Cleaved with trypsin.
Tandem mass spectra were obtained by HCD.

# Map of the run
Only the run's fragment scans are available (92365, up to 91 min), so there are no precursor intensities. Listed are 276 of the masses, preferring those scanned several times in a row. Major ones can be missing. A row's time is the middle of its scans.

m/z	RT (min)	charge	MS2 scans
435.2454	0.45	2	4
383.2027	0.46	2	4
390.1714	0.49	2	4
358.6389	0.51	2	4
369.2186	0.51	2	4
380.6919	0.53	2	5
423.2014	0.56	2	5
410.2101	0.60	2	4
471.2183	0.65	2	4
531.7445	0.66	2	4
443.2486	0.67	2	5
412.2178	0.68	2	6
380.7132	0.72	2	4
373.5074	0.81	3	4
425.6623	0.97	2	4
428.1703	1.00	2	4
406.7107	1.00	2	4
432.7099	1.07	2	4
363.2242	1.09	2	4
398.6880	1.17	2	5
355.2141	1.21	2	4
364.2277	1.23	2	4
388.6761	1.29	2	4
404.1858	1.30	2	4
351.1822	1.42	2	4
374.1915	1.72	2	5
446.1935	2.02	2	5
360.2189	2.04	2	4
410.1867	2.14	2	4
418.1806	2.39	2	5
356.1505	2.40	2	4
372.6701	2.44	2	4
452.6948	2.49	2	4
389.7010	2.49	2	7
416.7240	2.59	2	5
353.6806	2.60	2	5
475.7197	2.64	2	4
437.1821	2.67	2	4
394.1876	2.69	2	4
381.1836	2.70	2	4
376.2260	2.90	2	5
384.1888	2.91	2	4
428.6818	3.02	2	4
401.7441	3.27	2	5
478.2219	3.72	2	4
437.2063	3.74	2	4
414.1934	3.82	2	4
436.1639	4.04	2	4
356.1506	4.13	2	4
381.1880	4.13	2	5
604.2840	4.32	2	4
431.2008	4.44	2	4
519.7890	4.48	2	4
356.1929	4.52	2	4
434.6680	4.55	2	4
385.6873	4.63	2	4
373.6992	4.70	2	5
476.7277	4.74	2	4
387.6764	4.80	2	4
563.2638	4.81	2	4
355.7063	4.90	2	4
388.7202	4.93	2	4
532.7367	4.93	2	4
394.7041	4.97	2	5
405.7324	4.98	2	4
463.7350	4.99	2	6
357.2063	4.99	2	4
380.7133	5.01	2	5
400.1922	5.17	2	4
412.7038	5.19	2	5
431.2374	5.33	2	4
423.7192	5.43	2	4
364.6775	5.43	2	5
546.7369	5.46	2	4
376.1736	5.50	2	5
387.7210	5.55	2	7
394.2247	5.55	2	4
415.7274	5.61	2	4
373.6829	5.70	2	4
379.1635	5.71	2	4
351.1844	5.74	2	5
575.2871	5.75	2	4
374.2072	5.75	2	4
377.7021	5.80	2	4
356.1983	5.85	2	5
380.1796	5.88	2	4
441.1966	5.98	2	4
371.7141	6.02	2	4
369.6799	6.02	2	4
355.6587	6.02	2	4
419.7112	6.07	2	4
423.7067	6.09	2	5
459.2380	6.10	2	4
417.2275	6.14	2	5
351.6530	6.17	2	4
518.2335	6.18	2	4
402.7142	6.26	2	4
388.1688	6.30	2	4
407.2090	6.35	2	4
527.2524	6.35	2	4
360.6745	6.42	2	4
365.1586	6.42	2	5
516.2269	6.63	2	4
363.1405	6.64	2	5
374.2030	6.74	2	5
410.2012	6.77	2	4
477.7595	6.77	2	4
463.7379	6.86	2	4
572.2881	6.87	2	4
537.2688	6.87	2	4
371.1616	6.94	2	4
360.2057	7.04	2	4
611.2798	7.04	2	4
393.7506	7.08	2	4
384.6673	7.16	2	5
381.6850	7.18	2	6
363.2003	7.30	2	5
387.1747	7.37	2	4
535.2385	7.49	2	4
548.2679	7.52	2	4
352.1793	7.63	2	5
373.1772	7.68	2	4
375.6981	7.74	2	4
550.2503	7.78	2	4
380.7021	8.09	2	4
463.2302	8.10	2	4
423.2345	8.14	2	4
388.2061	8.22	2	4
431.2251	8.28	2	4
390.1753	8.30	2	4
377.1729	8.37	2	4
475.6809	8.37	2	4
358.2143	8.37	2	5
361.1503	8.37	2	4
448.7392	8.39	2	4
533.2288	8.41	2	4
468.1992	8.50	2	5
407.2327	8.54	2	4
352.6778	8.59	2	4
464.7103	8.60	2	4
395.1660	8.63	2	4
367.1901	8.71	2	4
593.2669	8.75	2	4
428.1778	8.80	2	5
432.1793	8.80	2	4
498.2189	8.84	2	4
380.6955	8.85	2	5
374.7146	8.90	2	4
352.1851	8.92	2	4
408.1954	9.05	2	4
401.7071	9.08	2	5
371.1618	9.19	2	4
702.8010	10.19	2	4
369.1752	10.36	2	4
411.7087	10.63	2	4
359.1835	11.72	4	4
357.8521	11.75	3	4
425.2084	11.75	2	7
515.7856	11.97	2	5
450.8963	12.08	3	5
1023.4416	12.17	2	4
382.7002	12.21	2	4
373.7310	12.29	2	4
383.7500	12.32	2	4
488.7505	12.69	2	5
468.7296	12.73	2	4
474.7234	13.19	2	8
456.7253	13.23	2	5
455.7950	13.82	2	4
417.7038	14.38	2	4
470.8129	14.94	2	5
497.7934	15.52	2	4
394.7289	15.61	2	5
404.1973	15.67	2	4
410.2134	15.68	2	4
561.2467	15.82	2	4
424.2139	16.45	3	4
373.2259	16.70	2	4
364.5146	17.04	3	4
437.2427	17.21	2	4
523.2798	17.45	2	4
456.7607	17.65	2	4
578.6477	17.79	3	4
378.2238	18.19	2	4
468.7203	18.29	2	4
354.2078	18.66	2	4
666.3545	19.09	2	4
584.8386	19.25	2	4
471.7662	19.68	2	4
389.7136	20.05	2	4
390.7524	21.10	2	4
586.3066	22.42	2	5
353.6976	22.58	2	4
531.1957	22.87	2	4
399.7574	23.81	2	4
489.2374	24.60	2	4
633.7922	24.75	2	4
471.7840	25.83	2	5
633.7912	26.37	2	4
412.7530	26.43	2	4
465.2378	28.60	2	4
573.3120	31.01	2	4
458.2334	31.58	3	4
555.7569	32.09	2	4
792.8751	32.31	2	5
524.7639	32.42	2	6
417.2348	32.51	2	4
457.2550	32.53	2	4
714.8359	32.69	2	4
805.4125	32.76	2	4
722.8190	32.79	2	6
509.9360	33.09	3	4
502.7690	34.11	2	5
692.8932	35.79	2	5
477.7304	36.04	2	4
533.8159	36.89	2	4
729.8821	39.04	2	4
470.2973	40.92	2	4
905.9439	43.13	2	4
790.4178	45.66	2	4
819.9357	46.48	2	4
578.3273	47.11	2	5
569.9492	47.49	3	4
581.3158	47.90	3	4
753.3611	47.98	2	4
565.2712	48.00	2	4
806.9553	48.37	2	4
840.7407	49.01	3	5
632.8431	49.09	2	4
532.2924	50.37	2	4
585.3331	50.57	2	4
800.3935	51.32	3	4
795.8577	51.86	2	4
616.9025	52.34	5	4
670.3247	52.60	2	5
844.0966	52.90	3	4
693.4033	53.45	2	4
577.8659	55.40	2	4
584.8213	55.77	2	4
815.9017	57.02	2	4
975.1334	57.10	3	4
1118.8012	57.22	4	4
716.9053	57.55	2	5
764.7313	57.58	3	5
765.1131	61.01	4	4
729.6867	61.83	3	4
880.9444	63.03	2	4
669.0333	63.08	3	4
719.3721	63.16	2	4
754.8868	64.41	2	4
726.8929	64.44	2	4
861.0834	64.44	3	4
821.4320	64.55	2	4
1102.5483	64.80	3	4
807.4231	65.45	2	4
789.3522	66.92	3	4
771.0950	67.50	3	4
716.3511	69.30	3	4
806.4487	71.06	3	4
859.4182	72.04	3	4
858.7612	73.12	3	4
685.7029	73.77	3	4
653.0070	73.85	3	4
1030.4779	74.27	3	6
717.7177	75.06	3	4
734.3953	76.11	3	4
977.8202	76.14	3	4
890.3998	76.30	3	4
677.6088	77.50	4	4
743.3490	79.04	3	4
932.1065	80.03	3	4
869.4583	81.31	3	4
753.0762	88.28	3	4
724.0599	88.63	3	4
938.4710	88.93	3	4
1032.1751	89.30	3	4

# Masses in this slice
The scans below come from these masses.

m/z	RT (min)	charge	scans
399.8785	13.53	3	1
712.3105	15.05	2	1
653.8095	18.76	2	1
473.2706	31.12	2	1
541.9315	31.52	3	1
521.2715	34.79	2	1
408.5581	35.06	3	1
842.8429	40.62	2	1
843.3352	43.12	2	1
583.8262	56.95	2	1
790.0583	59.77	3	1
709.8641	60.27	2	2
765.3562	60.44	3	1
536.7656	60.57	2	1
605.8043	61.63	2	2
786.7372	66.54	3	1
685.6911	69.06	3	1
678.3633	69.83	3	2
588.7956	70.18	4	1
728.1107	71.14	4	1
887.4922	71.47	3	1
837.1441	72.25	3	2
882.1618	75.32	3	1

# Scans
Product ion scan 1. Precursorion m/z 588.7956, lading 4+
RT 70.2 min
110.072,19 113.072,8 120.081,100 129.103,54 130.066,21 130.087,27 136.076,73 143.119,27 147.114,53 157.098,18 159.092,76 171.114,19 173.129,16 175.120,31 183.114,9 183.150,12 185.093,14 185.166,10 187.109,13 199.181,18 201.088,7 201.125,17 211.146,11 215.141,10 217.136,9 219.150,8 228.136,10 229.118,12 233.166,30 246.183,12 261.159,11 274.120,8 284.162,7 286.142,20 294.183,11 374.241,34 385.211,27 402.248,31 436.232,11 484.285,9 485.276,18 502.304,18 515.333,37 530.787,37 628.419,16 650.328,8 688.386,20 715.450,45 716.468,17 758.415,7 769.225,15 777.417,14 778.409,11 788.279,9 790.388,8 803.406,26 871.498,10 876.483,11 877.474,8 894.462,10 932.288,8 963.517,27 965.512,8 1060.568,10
Possible peptides:
* VGLDVAEAQHLMDGLDWQGAVK - 0.90
Fragment assignments: immonium H 110.072 | a2 129.103 | y1-NH3 130.087 | y1 147.114 | b2 157.098 | immonium W 159.092 | internal GAV 228.136 | y2 246.183 | internal GLD 286.142 | y4 374.241 | b4 385.211 | b5 484.285 | y5-NH3 485.276 | y5 502.304 | y6 688.386 | y14-H2O^2 790.388 | y7 803.406

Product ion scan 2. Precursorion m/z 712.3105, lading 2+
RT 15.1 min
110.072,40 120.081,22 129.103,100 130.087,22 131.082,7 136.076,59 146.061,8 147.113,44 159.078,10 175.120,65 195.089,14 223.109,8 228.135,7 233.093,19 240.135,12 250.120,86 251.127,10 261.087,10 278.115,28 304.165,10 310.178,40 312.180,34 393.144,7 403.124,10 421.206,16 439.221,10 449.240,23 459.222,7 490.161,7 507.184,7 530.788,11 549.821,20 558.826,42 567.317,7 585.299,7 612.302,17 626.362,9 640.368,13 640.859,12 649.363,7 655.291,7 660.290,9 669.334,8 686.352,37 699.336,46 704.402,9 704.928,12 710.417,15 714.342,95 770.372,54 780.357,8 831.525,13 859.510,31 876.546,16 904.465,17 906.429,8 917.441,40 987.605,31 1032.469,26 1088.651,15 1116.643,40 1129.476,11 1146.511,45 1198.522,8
Possible peptides:
* NYNDFASYHHR - 0.99
Fragment assignments: immonium H 110.072 | immonium F 120.081 | internal AS-CO 131.082 | immonium Y 136.076 | internal AS 159.078 | y1 175.120 | a2 250.120 | b2-NH3 261.087 | b2 278.115 | y2 312.180 | internal YND 393.144 | y3 449.240 | y7^2 459.222 | b4-NH3 490.161 | b4 507.184 | y4 612.302 | y10^2 655.291 | y5 699.336 | y6 770.372 | y7 917.441 | y8 1032.469 | y9-NH3 1129.476 | y9 1146.511

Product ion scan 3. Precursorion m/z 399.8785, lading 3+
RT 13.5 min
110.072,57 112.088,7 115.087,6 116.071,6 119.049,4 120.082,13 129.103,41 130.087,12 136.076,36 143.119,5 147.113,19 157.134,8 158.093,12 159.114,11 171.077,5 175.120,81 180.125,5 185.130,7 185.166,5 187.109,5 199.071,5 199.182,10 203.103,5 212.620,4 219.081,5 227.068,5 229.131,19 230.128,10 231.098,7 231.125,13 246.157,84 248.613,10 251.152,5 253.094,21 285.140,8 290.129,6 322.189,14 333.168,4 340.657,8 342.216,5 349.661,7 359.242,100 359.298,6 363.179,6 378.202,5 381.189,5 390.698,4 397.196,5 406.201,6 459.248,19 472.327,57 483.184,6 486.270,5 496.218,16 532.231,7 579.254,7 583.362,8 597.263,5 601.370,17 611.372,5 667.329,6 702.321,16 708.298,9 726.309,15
Possible peptides:
* DKHDTELIAR - 0.99
Fragment assignments: immonium H 110.072 | immonium R-NH3 112.088 | internal IA-CO 157.134 | y1-NH3 158.093 | y1 175.120 | y3^2 180.125 | internal IA 185.130 | internal TE-CO 203.103 | y2-NH3 229.131 | internal TE 231.098 | y2 246.157 | b4^2 248.613 | internal HD 253.094 | b5-H2O^2 290.129 | y3-NH3 342.216 | y3 359.242 | b3-H2O 363.179 | b3 381.189 | y4 472.327 | internal HDTE 483.184 | b4 496.218 | b5-H2O 579.254 | y5-H2O 583.362 | b5 597.263 | y5 601.370 | b6-H2O 708.298 | b6 726.309

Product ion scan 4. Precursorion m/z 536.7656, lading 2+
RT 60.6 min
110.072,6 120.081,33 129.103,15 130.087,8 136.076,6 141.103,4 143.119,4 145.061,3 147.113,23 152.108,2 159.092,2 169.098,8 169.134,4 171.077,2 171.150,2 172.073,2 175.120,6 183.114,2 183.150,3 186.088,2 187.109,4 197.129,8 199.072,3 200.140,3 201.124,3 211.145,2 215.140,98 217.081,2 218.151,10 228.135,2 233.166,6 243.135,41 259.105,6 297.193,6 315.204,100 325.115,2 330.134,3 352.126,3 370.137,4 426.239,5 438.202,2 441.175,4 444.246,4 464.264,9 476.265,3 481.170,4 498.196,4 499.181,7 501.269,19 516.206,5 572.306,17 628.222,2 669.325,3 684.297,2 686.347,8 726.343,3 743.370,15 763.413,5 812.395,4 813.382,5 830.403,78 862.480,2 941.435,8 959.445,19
Possible peptides:
* LESGNAGEPAK - 0.99
Fragment assignments: y1-H2O 129.103 | y1-NH3 130.087 | internal PA-CO 141.103 | internal SG 145.061 | y1 147.113 | internal PA 169.098 | internal GN 172.073 | internal NA 186.088 | internal ES-H2O 199.072 | y2-H2O 200.140 | y2-NH3 201.124 | a2 215.140 | internal ES 217.081 | y2 218.151 | b2 243.135 | internal SGN 259.105 | y3-H2O 297.193 | y3 315.204 | y4-H2O 426.239 | y4 444.246 | y5 501.269 | y6 572.306 | y7-NH3 669.325 | y7 686.347 | y8-NH3 726.343 | y8 743.370 | y9-H2O 812.395 | y9-NH3 813.382 | y9 830.403 | y10-H2O 941.435 | y10 959.445

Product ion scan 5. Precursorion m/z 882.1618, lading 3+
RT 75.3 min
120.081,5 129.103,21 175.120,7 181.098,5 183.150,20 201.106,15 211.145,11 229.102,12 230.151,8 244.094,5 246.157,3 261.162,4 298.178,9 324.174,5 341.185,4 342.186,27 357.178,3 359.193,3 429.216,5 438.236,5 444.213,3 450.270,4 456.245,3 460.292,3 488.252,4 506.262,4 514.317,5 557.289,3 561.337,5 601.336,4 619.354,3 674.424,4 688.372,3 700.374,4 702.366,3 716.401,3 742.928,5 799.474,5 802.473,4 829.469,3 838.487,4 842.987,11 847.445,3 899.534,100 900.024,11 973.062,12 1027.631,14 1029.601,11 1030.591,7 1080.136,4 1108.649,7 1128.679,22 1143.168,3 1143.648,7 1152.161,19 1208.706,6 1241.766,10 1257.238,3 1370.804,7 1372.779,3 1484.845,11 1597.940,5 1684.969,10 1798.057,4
Possible peptides:
* MPLSGTLFLSLNELTKPQLTTIAR - 0.99
Fragment assignments: immonium F 120.081 | y1 175.120 | internal PL-CO 183.150 | a2 201.106 | internal PL 211.145 | b2 229.102 | internal TK 230.151 | internal NE 244.094 | y2 246.157 | internal LF 261.162 | internal PLS 298.178 | b3-H2O 324.174 | b3 342.186 | internal LNE 357.178 | internal LSGT 359.193 | b4 429.216 | internal SLNE 444.213 | y8^2 450.270 | internal PLSGT 456.245 | y4 460.292 | y9^2 514.317 | y5 561.337 | y6 674.424 | b7 700.374 | y13^2 742.928 | y14^2 799.474 | y7 802.473 | y23^3 838.487 | y15^2 842.987 | b8 847.445 | y8 899.534 | y17^2 973.062 | y9 1027.631 | y18^2 1029.601 | y19^2 1080.136 | y20^2 1108.649 | y10 1128.679 | y21-H2O^2 1143.168 | y21-NH3^2 1143.648 | y21^2 1152.161 | y22^2 1208.706 | y11 1241.766 | y23^2 1257.238 | y12 1370.804 | y13 1484.845 | y14 1597.940 | y15 1684.969 | y16 1798.057

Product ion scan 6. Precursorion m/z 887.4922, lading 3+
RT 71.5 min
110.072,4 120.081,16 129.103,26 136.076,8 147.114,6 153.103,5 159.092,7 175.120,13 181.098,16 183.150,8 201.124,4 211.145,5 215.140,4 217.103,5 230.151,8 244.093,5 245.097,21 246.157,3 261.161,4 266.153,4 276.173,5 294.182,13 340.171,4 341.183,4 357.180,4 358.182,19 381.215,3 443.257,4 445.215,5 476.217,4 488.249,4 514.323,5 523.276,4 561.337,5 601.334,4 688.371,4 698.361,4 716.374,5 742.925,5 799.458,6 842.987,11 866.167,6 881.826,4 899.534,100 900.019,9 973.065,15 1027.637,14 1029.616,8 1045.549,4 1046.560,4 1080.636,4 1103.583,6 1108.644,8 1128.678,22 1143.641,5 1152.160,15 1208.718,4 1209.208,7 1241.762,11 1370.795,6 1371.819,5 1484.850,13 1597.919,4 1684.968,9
Relative to scan 5, the neutral mass is about 15.99 Da heavier. Shared peaks include that scan's y13^2, y14, y15, y15^2, y17^2, y18^2, y20^2 and y21^2. Moved by the same mass: scan 5's b2 to 245.097, b3 to 358.182, b4 to 445.215, b7 to 716.374.
Possible peptides:
* M[Oxidation]PLSGTLFLSLNELTKPQLTTIAR - 0.99
Fragment assignments: immonium F 120.081 | y1 175.120 | b2-CH4SO 181.098 | internal PL-CO 183.150 | internal LS 201.124 | internal PL 211.145 | internal TL 215.140 | a2 217.103 | internal TK 230.151 | internal NE 244.093 | b2 245.097 | y2 246.157 | internal LF 261.161 | b3-CH4SO 294.182 | b3-H2O 340.171 | internal LNE 357.180 | b3 358.182 | b4-CH4SO 381.215 | b4 445.215 | y9^2 514.323 | y5 561.337 | a7 688.371 | b7-H2O 698.361 | b7 716.374 | y13^2 742.925 | y15^2 842.987 | p-CH4SO^3 866.167 | p-NH3^3 881.826 | y8 899.534 | y17^2 973.065 | y9 1027.637 | y18^2 1029.616 | b10-H2O 1045.549 | b10-H2O M+1 1046.560 | y20^2 1108.644 | y10 1128.678 | y21-NH3^2 1143.641 | y21^2 1152.160 | y11 1241.762 | y12 1370.795 | y13 1484.850 | y14 1597.919 | y15 1684.968

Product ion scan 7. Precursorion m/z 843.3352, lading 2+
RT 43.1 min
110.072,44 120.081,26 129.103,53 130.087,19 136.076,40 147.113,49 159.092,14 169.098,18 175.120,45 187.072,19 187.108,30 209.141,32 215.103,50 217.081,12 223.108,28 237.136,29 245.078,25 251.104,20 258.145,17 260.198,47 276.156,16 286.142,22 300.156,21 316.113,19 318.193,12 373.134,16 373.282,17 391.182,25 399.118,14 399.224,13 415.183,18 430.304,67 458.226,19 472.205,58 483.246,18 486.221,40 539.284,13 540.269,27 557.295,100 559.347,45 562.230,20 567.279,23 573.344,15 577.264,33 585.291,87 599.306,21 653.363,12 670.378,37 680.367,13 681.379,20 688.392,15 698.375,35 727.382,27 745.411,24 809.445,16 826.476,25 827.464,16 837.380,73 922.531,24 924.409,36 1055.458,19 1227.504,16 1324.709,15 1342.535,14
Possible peptides:
* VDEN[Deamidated]GDMSPYWDEK - 0.90
Fragment assignments: y1-H2O 129.103 | y1-NH3 130.087 | immonium Y 136.076 | y1 147.113 | immonium W 159.092 | a2 187.108 | b2 215.103 | y2-H2O 258.145 | y2 276.156 | y3 391.182 | internal PYWD 562.230 | y4 577.264 | y6 837.380 | y7 924.409 | y8 1055.458 | y10 1227.504 | y11 1342.535

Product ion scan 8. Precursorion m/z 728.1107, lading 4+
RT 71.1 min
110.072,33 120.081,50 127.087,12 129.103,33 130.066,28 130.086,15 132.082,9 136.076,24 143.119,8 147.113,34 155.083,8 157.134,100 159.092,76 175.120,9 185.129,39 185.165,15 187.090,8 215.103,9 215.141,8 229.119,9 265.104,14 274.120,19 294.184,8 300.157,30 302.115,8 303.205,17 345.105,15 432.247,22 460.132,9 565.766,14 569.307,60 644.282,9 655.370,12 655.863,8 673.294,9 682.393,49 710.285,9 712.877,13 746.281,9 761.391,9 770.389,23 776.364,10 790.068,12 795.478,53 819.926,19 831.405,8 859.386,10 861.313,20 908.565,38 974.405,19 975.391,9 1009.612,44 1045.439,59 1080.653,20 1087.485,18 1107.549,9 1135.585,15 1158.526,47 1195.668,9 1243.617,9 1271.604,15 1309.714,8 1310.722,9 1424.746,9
Possible peptides:
* ALDWGPGGGPDLIVDDGGDATLLIHEGVK, carrying a sodium ion in place of a proton (+21.982 Da) at an undetermined site - 0.90
Fragment assignments: immonium H 110.072 | internal GP-CO 127.087 | y1-H2O 129.103 | y1-NH3 130.086 | y1 147.113 | internal GP 155.083 | a2 157.134 | immonium W 159.092 | b2 185.129 | internal VD 215.103 | internal TL 215.141 | internal LD 229.119 | internal DW-CO 274.120 | b3 300.157 | internal DW 302.115 | y3 303.205 | internal DDGG 345.105 | y4 432.247 | y5 569.307 | y13^2 655.370 | y6 682.393 | y14^2 712.877 | y15-H2O^2 761.391 | y15^2 770.389 | y7 795.478 | y16^2 819.926 | y8 908.565 | y9 1009.612 | b11 1045.439 | y10 1080.653 | y23^2 1135.585 | b12 1158.526 | y11 1195.668 | a13 1243.617 | b13 1271.604 | y13 1309.714 | y13 M+1 1310.722 | y14 1424.746

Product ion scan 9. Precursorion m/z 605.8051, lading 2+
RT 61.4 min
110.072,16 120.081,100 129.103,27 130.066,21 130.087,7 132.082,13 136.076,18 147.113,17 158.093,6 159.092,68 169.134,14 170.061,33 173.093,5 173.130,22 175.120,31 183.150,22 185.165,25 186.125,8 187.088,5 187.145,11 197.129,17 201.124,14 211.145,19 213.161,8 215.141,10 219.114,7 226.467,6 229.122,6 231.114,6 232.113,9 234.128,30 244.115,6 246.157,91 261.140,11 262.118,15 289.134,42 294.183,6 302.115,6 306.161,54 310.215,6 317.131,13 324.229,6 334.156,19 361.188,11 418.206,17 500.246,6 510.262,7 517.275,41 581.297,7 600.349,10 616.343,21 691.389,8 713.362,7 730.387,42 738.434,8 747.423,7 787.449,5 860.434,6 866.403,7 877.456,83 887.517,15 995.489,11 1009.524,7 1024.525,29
Possible peptides:
* WFFNVVGDAR - 0.99
Fragment assignments: immonium F 120.081 | y1-NH3 158.093 | immonium W 159.092 | y1 175.120 | y2 246.157 | internal FN 262.118 | a2 306.161 | b2 334.156 | y3 361.188 | y4 418.206 | y5-NH3 500.246 | y5 517.275 | y6 616.343 | y7-NH3 713.362 | y7 730.387 | y8-NH3 860.434 | y8 877.456 | y9 1024.525

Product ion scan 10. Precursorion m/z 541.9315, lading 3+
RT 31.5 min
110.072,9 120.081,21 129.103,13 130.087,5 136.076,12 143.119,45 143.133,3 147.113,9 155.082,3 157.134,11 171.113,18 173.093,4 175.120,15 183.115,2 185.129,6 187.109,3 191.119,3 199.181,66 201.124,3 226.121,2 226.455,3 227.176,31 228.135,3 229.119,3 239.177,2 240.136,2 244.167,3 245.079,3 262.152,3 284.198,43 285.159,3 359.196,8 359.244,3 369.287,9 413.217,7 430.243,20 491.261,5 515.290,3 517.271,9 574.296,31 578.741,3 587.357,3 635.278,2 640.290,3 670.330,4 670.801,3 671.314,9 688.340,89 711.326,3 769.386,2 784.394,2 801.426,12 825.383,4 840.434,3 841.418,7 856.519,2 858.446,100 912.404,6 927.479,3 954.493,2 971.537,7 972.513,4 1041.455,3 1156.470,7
Possible peptides: no peptide assigned
Part of the spectrum fits: LLGINGSPASR, 2+, precursor 542.81. Ions: y1 175.120 | b2 227.176 | y2 262.152 | b3 284.198 | y4 430.243 | y5 517.271 | y6 574.296 | y7 688.340 | y8 801.426 | y9 858.446

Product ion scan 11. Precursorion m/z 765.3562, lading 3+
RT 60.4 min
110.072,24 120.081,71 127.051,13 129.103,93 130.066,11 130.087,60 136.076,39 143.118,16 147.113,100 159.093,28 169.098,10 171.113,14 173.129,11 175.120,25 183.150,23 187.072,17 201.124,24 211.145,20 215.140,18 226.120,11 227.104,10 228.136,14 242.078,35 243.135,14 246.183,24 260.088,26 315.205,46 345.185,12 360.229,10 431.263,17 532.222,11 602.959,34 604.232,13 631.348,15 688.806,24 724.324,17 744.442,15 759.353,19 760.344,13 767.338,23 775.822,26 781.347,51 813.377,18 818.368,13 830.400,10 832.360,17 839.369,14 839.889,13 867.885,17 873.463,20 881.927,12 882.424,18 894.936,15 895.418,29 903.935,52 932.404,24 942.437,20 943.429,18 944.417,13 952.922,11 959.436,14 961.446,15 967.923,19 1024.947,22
Possible peptides:
* GSDIDPQEAQQTLELAEANVK with a potassium ion in place of a proton (+37.956 Da) (unlocalised) - 0.40
Fragment assignments: b2-H2O 127.051 | y1-H2O 129.103 | y1-NH3 130.087 | y1 147.113 | b3-H2O 242.078 | y2 246.183 | b3 260.088 | y3 360.229 | y4 431.263 | y6 631.348 | p-H2O^3 759.353 | y8 873.463 | y16-H2O^2 894.936 | y16-NH3^2 895.418 | y16^2 903.935 | y17-NH3^2 952.922 | y17^2 961.446

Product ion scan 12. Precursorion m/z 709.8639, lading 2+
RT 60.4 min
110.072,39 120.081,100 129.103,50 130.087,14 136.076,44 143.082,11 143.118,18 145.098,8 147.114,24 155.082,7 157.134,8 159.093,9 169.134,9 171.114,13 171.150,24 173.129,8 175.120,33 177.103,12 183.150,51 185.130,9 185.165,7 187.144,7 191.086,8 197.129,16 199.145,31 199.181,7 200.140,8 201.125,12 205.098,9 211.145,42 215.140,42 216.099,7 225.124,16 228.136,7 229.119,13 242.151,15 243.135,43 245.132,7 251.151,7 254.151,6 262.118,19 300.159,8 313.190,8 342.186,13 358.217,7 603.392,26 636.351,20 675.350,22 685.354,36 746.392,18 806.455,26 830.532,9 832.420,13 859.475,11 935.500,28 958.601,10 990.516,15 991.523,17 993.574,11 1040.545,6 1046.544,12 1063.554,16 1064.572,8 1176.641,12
Possible peptides:
* SMPIMIAPTAMQK - 0.90
Fragment assignments: y1-H2O 129.103 | y1-NH3 130.087 | y1 147.114 | a2 191.086 | y6 675.350 | y7 746.392 | y8 859.475 | y9 990.516 | y9 M+1 991.523

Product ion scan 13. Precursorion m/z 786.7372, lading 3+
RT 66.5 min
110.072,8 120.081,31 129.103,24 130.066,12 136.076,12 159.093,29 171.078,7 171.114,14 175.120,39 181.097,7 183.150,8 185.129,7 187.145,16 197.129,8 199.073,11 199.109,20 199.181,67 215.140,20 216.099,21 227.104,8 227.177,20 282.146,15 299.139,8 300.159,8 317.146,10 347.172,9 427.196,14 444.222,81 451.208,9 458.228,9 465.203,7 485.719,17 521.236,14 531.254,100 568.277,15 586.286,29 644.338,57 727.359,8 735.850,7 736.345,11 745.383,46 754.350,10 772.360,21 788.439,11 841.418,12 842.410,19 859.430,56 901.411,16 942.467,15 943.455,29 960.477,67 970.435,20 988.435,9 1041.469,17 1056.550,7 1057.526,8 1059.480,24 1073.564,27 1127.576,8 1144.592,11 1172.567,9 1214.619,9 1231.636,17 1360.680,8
Possible peptides:
* LIPTTGTGAWESALTNTLSPGDR - 0.99
Fragment assignments: immonium W 159.093 | internal PT-CO 171.114 | y1 175.120 | internal PT-H2O 181.097 | internal AL 185.129 | internal LT-CO 187.145 | internal LT-H2O 197.129 | internal PT 199.109 | a2 199.181 | internal LT 215.140 | internal TN 216.099 | b2 227.177 | internal PTT-H2O 282.146 | internal TNT-H2O 299.139 | internal PTT 300.159 | internal TNT 317.146 | y3 347.172 | y4-NH3 427.196 | y4 444.222 | internal PTTGT 458.228 | y5 531.254 | y6 644.338 | y7 745.383 | y8-H2O 841.418 | y8-NH3 842.410 | y8 859.430 | y9-H2O 942.467 | y9-NH3 943.455 | y9 960.477 | y10-NH3 1056.550 | y21-H2O^2 1057.526 | y10 1073.564 | b11 1127.576 | y11 1144.592 | b12 1214.619 | y12 1231.636 | y13 1360.680

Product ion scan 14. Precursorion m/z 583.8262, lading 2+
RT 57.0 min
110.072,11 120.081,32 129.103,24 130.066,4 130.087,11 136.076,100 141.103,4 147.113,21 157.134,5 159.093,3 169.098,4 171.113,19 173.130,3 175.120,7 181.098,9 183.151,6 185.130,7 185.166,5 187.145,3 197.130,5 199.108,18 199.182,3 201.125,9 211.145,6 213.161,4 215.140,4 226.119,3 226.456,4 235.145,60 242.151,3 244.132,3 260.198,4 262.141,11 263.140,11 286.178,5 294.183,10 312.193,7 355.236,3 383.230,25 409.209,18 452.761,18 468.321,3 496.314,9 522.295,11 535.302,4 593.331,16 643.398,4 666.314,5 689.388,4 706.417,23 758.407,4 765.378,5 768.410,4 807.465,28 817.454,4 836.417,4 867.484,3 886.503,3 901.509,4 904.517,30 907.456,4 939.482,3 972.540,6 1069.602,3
Possible peptides:
* VYPTLAIFDK - 0.99
Fragment assignments: immonium F 120.081 | y1-H2O 129.103 | y1-NH3 130.087 | immonium Y 136.076 | y1 147.113 | internal LA-CO 157.134 | internal PT-CO 171.113 | internal PT-H2O 181.098 | internal LA 185.130 | internal TL-CO 187.145 | internal TL-H2O 197.130 | internal PT 199.108 | internal TL 215.140 | a2 235.145 | y2-H2O 244.132 | y2 262.141 | b2 263.140 | internal TLA 286.178 | internal PTL-H2O 294.183 | internal PTL 312.193 | internal PTLA 383.230 | y3 409.209 | y8^2 452.761 | internal PTLAI 496.314 | y4 522.295 | y5 593.331 | y6-NH3 689.388 | y6 706.417 | y7 807.465 | y8-H2O 886.503 | y8 904.517

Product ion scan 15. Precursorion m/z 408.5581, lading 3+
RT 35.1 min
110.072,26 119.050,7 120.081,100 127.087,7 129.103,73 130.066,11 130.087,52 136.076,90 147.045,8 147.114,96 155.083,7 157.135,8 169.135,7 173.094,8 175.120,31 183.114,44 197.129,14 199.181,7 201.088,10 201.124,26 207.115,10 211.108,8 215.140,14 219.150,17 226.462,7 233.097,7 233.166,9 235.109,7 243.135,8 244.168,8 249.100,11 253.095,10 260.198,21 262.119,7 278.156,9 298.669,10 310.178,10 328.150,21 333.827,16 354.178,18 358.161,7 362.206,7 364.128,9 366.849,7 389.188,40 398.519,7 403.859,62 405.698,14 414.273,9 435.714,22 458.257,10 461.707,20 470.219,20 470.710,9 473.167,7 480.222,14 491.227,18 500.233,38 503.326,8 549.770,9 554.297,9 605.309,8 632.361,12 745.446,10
Possible peptides:
* VQHDLEELLK - 0.90
Fragment assignments: immonium H 110.072 | y1-H2O 129.103 | y1-NH3 130.087 | y1 147.114 | b2-NH3 211.108 | y2 260.198 | b4 480.222 | y9-NH3^2 554.297

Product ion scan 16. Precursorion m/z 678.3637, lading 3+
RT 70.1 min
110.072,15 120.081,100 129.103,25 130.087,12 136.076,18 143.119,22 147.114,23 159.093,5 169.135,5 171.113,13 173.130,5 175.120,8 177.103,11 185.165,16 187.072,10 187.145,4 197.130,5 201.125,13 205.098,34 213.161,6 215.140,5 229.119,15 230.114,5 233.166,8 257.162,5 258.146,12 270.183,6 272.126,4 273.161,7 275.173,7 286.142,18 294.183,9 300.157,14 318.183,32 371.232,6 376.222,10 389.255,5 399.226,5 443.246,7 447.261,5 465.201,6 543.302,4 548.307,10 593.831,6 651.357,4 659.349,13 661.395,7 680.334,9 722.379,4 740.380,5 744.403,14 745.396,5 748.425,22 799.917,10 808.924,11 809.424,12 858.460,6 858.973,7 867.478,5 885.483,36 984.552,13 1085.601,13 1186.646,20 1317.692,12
Possible peptides:
* FGIVEGLMTTVHSLTATQK - 0.50
* FGIVEGLMTTVHSITATQK - 0.50
Leucine and isoleucine cannot be told apart here.
Fragment assignments under the best match: immonium H 110.072 | immonium F 120.081 | y1-H2O 129.103 | y1-NH3 130.087 | internal GI-CO 143.119 | y1 147.114 | internal GI 171.113 | internal TV-CO 173.130 | a2 177.103 | internal IV-CO 185.165 | internal EG 187.072 | internal LT-CO 187.145 | internal LT-H2O 197.130 | internal TV 201.125 | b2 205.098 | internal IV 213.161 | internal LT 215.140 | internal VE 229.119 | internal TQ 230.114 | y2-H2O 257.162 | y2-NH3 258.146 | internal GIV 270.183 | y2 275.173 | internal VEG 286.142 | internal EGL 300.157 | b3 318.183 | y3 376.222 | internal GIVE 399.226 | y8^2 443.246 | y4 447.261 | y10^2 543.302 | y5 548.307 | y11^2 593.831 | y12^2 659.349 | y6 661.395 | y14^2 744.403 | y7 748.425 | y15-H2O^2 799.917 | y15^2 808.924 | y15^2 M+1 809.424 | y16^2 858.460 | y8-H2O 867.478 | y8 885.483 | y9 984.552 | y10 1085.601 | y11 1186.646 | y12 1317.692

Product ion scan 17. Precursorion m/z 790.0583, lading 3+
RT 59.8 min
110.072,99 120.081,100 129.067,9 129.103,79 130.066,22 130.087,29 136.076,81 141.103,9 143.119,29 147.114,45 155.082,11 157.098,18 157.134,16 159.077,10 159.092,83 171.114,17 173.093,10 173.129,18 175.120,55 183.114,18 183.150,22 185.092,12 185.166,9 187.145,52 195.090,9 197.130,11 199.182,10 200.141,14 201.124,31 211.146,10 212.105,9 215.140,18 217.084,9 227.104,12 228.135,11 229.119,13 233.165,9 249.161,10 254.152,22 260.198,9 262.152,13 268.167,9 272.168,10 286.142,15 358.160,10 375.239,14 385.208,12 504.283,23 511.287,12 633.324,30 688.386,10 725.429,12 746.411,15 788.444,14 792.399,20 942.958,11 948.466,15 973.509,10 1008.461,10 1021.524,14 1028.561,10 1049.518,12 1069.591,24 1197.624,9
Against scan 1, the neutral mass is about 16.00 Da heavier. Recurring here: scan 1's b2, b4, y1 and y6.
Possible peptides:
* VGLDVAEAQHLM[Oxidation]DGLDWQGAVK - 0.90
Fragment assignments: immonium H 110.072 | a2 129.103 | y1-NH3 130.087 | y1 147.114 | b2 157.098 | immonium W 159.092 | internal GAV 228.135 | internal GLD 286.142 | b4 385.208 | y6 688.386 | y17^2 942.958 | y9 973.509

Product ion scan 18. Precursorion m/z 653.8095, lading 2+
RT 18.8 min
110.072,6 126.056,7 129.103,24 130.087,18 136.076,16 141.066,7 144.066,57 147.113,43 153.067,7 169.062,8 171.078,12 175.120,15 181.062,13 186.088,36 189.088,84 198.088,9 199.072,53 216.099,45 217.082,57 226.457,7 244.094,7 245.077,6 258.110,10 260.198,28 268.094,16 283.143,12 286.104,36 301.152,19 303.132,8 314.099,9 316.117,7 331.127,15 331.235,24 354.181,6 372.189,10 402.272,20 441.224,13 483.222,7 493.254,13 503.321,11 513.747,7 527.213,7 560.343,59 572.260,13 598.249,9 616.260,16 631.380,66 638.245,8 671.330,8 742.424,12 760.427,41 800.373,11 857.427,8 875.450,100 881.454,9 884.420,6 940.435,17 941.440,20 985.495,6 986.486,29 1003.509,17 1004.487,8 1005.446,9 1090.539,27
Possible peptides:
* DTSQDEAGTAAIK - 0.99
Fragment assignments: y1-H2O 129.103 | y1-NH3 130.087 | y1 147.113 | a2 189.088 | internal SQ-H2O 198.088 | b2-H2O 199.072 | internal SQ 216.099 | b2 217.082 | internal QD 244.094 | internal DE 245.077 | internal EAG 258.110 | y2 260.198 | b3-H2O 286.104 | internal AGTA 301.152 | internal DEA 316.117 | internal SQD 331.127 | y3 331.235 | y4 402.272 | y10-H2O^2 493.254 | y5 503.321 | y6 560.343 | y7 631.380 | y8 760.427 | y9 875.450 | y10-H2O 985.495 | y10-NH3 986.486 | y10 1003.509 | y11 1090.539

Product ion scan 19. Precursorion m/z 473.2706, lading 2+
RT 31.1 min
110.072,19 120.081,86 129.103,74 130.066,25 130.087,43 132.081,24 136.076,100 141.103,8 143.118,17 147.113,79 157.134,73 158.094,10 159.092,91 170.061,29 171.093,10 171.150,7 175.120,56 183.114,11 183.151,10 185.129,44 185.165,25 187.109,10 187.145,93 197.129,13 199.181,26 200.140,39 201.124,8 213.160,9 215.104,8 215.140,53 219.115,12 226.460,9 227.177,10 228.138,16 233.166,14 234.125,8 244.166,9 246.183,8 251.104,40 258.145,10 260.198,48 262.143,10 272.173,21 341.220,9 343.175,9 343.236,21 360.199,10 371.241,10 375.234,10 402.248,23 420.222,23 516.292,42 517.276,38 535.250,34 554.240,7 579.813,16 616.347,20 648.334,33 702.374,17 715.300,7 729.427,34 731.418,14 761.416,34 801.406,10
Possible peptides:
* ALLIDSTGR - 0.45
* ALLLDSTGR - 0.45
Leucine and isoleucine cannot be told apart here.
Fragment assignments under the best match: a2 157.134 | y1-NH3 158.094 | y1 175.120 | b2 185.129 | y4 420.222 | y5 535.250 | y6 648.334 | y7 761.416

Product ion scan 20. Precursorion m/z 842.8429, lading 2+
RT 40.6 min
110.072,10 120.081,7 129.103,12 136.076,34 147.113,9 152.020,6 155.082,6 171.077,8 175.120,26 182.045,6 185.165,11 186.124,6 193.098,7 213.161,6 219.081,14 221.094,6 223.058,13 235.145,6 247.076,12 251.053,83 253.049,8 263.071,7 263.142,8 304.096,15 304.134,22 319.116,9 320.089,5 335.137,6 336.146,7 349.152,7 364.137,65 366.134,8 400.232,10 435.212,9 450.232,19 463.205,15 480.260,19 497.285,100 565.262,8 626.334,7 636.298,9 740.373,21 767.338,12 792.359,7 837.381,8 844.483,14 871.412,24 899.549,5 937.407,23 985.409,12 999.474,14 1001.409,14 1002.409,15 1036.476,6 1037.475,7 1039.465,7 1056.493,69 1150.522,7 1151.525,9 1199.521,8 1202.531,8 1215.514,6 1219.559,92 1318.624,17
Possible peptides:
* VDENGDMSPYWDEK - 0.45
Fragment assignments: y1-H2O 129.103 | immonium Y 136.076 | y1 147.113 | y6 837.381

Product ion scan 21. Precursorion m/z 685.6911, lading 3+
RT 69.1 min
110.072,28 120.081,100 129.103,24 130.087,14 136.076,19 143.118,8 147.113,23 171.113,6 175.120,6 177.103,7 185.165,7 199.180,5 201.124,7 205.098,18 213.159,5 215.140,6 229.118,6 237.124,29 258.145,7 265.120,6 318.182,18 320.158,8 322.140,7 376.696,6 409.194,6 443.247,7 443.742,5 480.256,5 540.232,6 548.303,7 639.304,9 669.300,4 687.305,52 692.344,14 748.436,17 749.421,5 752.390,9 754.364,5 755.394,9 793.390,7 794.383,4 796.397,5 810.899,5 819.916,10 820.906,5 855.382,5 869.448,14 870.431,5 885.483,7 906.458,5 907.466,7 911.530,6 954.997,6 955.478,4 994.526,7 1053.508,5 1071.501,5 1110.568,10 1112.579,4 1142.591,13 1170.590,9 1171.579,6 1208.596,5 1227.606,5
Possible peptides:
* FGIVEGLMTTVHSLTATQK + a sodium ion in place of a proton (+21.982 Da) (site open) - 0.20
* FGIVEGLMTTVHSITATQK with a sodium ion in place of a proton (+21.982 Da) (unlocalised) - 0.20
Leucine and isoleucine cannot be told apart here.
Fragment assignments under the best match: immonium H 110.072 | immonium F 120.081 | y1-H2O 129.103 | y1-NH3 130.087 | internal GI-CO 143.118 | y1 147.113 | internal GI 171.113 | a2 177.103 | internal IV-CO 185.165 | internal TV 201.124 | b2 205.098 | internal IV 213.159 | internal LT 215.140 | y2-NH3 258.145 | b3 318.182 | internal E[Cation:Na]GL 322.140 | y8^2 443.247 | y5 548.303 | y15^2 819.916 | y16^2 869.448 | y8 885.483 | b10-H2O 1053.508 | a11 1142.591 | b11 1170.590

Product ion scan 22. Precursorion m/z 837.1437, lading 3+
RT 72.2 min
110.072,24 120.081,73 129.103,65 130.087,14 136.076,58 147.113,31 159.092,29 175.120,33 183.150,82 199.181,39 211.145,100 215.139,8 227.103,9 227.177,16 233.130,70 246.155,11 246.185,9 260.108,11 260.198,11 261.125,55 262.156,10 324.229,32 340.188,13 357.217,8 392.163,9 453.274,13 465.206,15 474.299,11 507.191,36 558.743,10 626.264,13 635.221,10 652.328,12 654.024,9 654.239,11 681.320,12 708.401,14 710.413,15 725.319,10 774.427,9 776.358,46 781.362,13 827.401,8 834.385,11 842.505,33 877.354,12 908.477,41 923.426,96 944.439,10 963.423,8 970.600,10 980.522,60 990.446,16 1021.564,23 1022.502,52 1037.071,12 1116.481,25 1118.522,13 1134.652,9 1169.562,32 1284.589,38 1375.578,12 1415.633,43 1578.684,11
Possible peptides:
* IIPILPGDYSDLELKPTGVLEVK - 0.90
Fragment assignments: y1-H2O 129.103 | y1-NH3 130.087 | immonium Y 136.076 | y1 147.113 | a2 199.181 | b2 227.177 | y2 246.185 | b3 324.229 | y3-H2O 357.217 | y8 842.505 | y9 970.600 | y18^2 980.522 | y19^2 1037.071
Likely interfering peptide: MVHNGIEYGDMQLIAEAYDVLK, 3+, precursor 837.07. Ions: y2 260.198 | y4 474.299 | b6 652.328 | y6 708.401 | y8 908.477 | b8 944.439 | y9 1021.564 | b10 1116.481 | y10 1134.652 | b12 1375.578

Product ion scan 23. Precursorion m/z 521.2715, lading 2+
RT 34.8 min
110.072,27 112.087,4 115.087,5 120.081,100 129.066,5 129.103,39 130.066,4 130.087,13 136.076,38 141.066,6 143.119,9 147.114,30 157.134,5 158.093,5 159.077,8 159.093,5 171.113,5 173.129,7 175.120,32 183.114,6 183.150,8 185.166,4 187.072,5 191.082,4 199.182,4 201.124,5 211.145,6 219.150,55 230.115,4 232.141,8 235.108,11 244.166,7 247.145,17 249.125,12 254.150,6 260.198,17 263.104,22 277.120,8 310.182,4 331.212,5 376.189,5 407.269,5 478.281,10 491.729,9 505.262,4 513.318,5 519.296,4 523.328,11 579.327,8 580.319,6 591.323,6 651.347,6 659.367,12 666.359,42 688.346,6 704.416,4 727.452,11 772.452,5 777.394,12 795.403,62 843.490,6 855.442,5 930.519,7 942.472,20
Possible peptides:
* VFESTFVGR - 0.99
Fragment assignments: immonium R-NH3 112.087 | immonium F 120.081 | y1-NH3 158.093 | y1 175.120 | a2 219.150 | y2 232.141 | b2 247.145 | internal TF 249.125 | internal FE 277.120 | y3 331.212 | b3 376.189 | y4 478.281 | y5 579.327 | y6 666.359 | y7-H2O 777.394 | y7 795.403 | y8 942.472

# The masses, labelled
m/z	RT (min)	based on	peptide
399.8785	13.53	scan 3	DKHDTELIAR
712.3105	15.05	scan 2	NYNDFASYHHR
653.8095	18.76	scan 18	DTSQDEAGTAAIK
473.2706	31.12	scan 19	ALLIDSTGR (I or L uncertain)
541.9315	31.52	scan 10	unlabelled
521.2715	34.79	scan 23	VFESTFVGR
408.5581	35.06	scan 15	VQHDLEELLK
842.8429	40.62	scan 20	VDENGDMSPYWDEK (only a guess)
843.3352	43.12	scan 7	VDEN[Deamidated]GDMSPYWDEK
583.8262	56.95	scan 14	VYPTLAIFDK
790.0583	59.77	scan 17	VGLDVAEAQHLM[Oxidation]DGLDWQGAVK
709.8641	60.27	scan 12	SMPIMIAPTAMQK
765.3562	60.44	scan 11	GSDIDPQEAQQTLELAEANVK + a potassium ion in place of a proton (+37.956 Da) (site open) (only a guess)
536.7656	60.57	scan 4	LESGNAGEPAK
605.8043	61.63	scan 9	WFFNVVGDAR
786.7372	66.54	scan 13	LIPTTGTGAWESALTNTLSPGDR
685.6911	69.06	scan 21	FGIVEGLMTTVHSLTATQK with a sodium ion in place of a proton (+21.982 Da) (unlocalised) (only a guess)
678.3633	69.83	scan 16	FGIVEGLMTTVHSLTATQK (I or L uncertain)
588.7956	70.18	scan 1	VGLDVAEAQHLMDGLDWQGAVK
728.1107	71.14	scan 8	ALDWGPGGGPDLIVDDGGDATLLIHEGVK with a sodium ion in place of a proton (+21.982 Da); the site is not settled
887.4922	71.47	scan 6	M[Oxidation]PLSGTLFLSLNELTKPQLTTIAR
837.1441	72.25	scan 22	IIPILPGDYSDLELKPTGVLEVK
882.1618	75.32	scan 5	MPLSGTLFLSLNELTKPQLTTIAR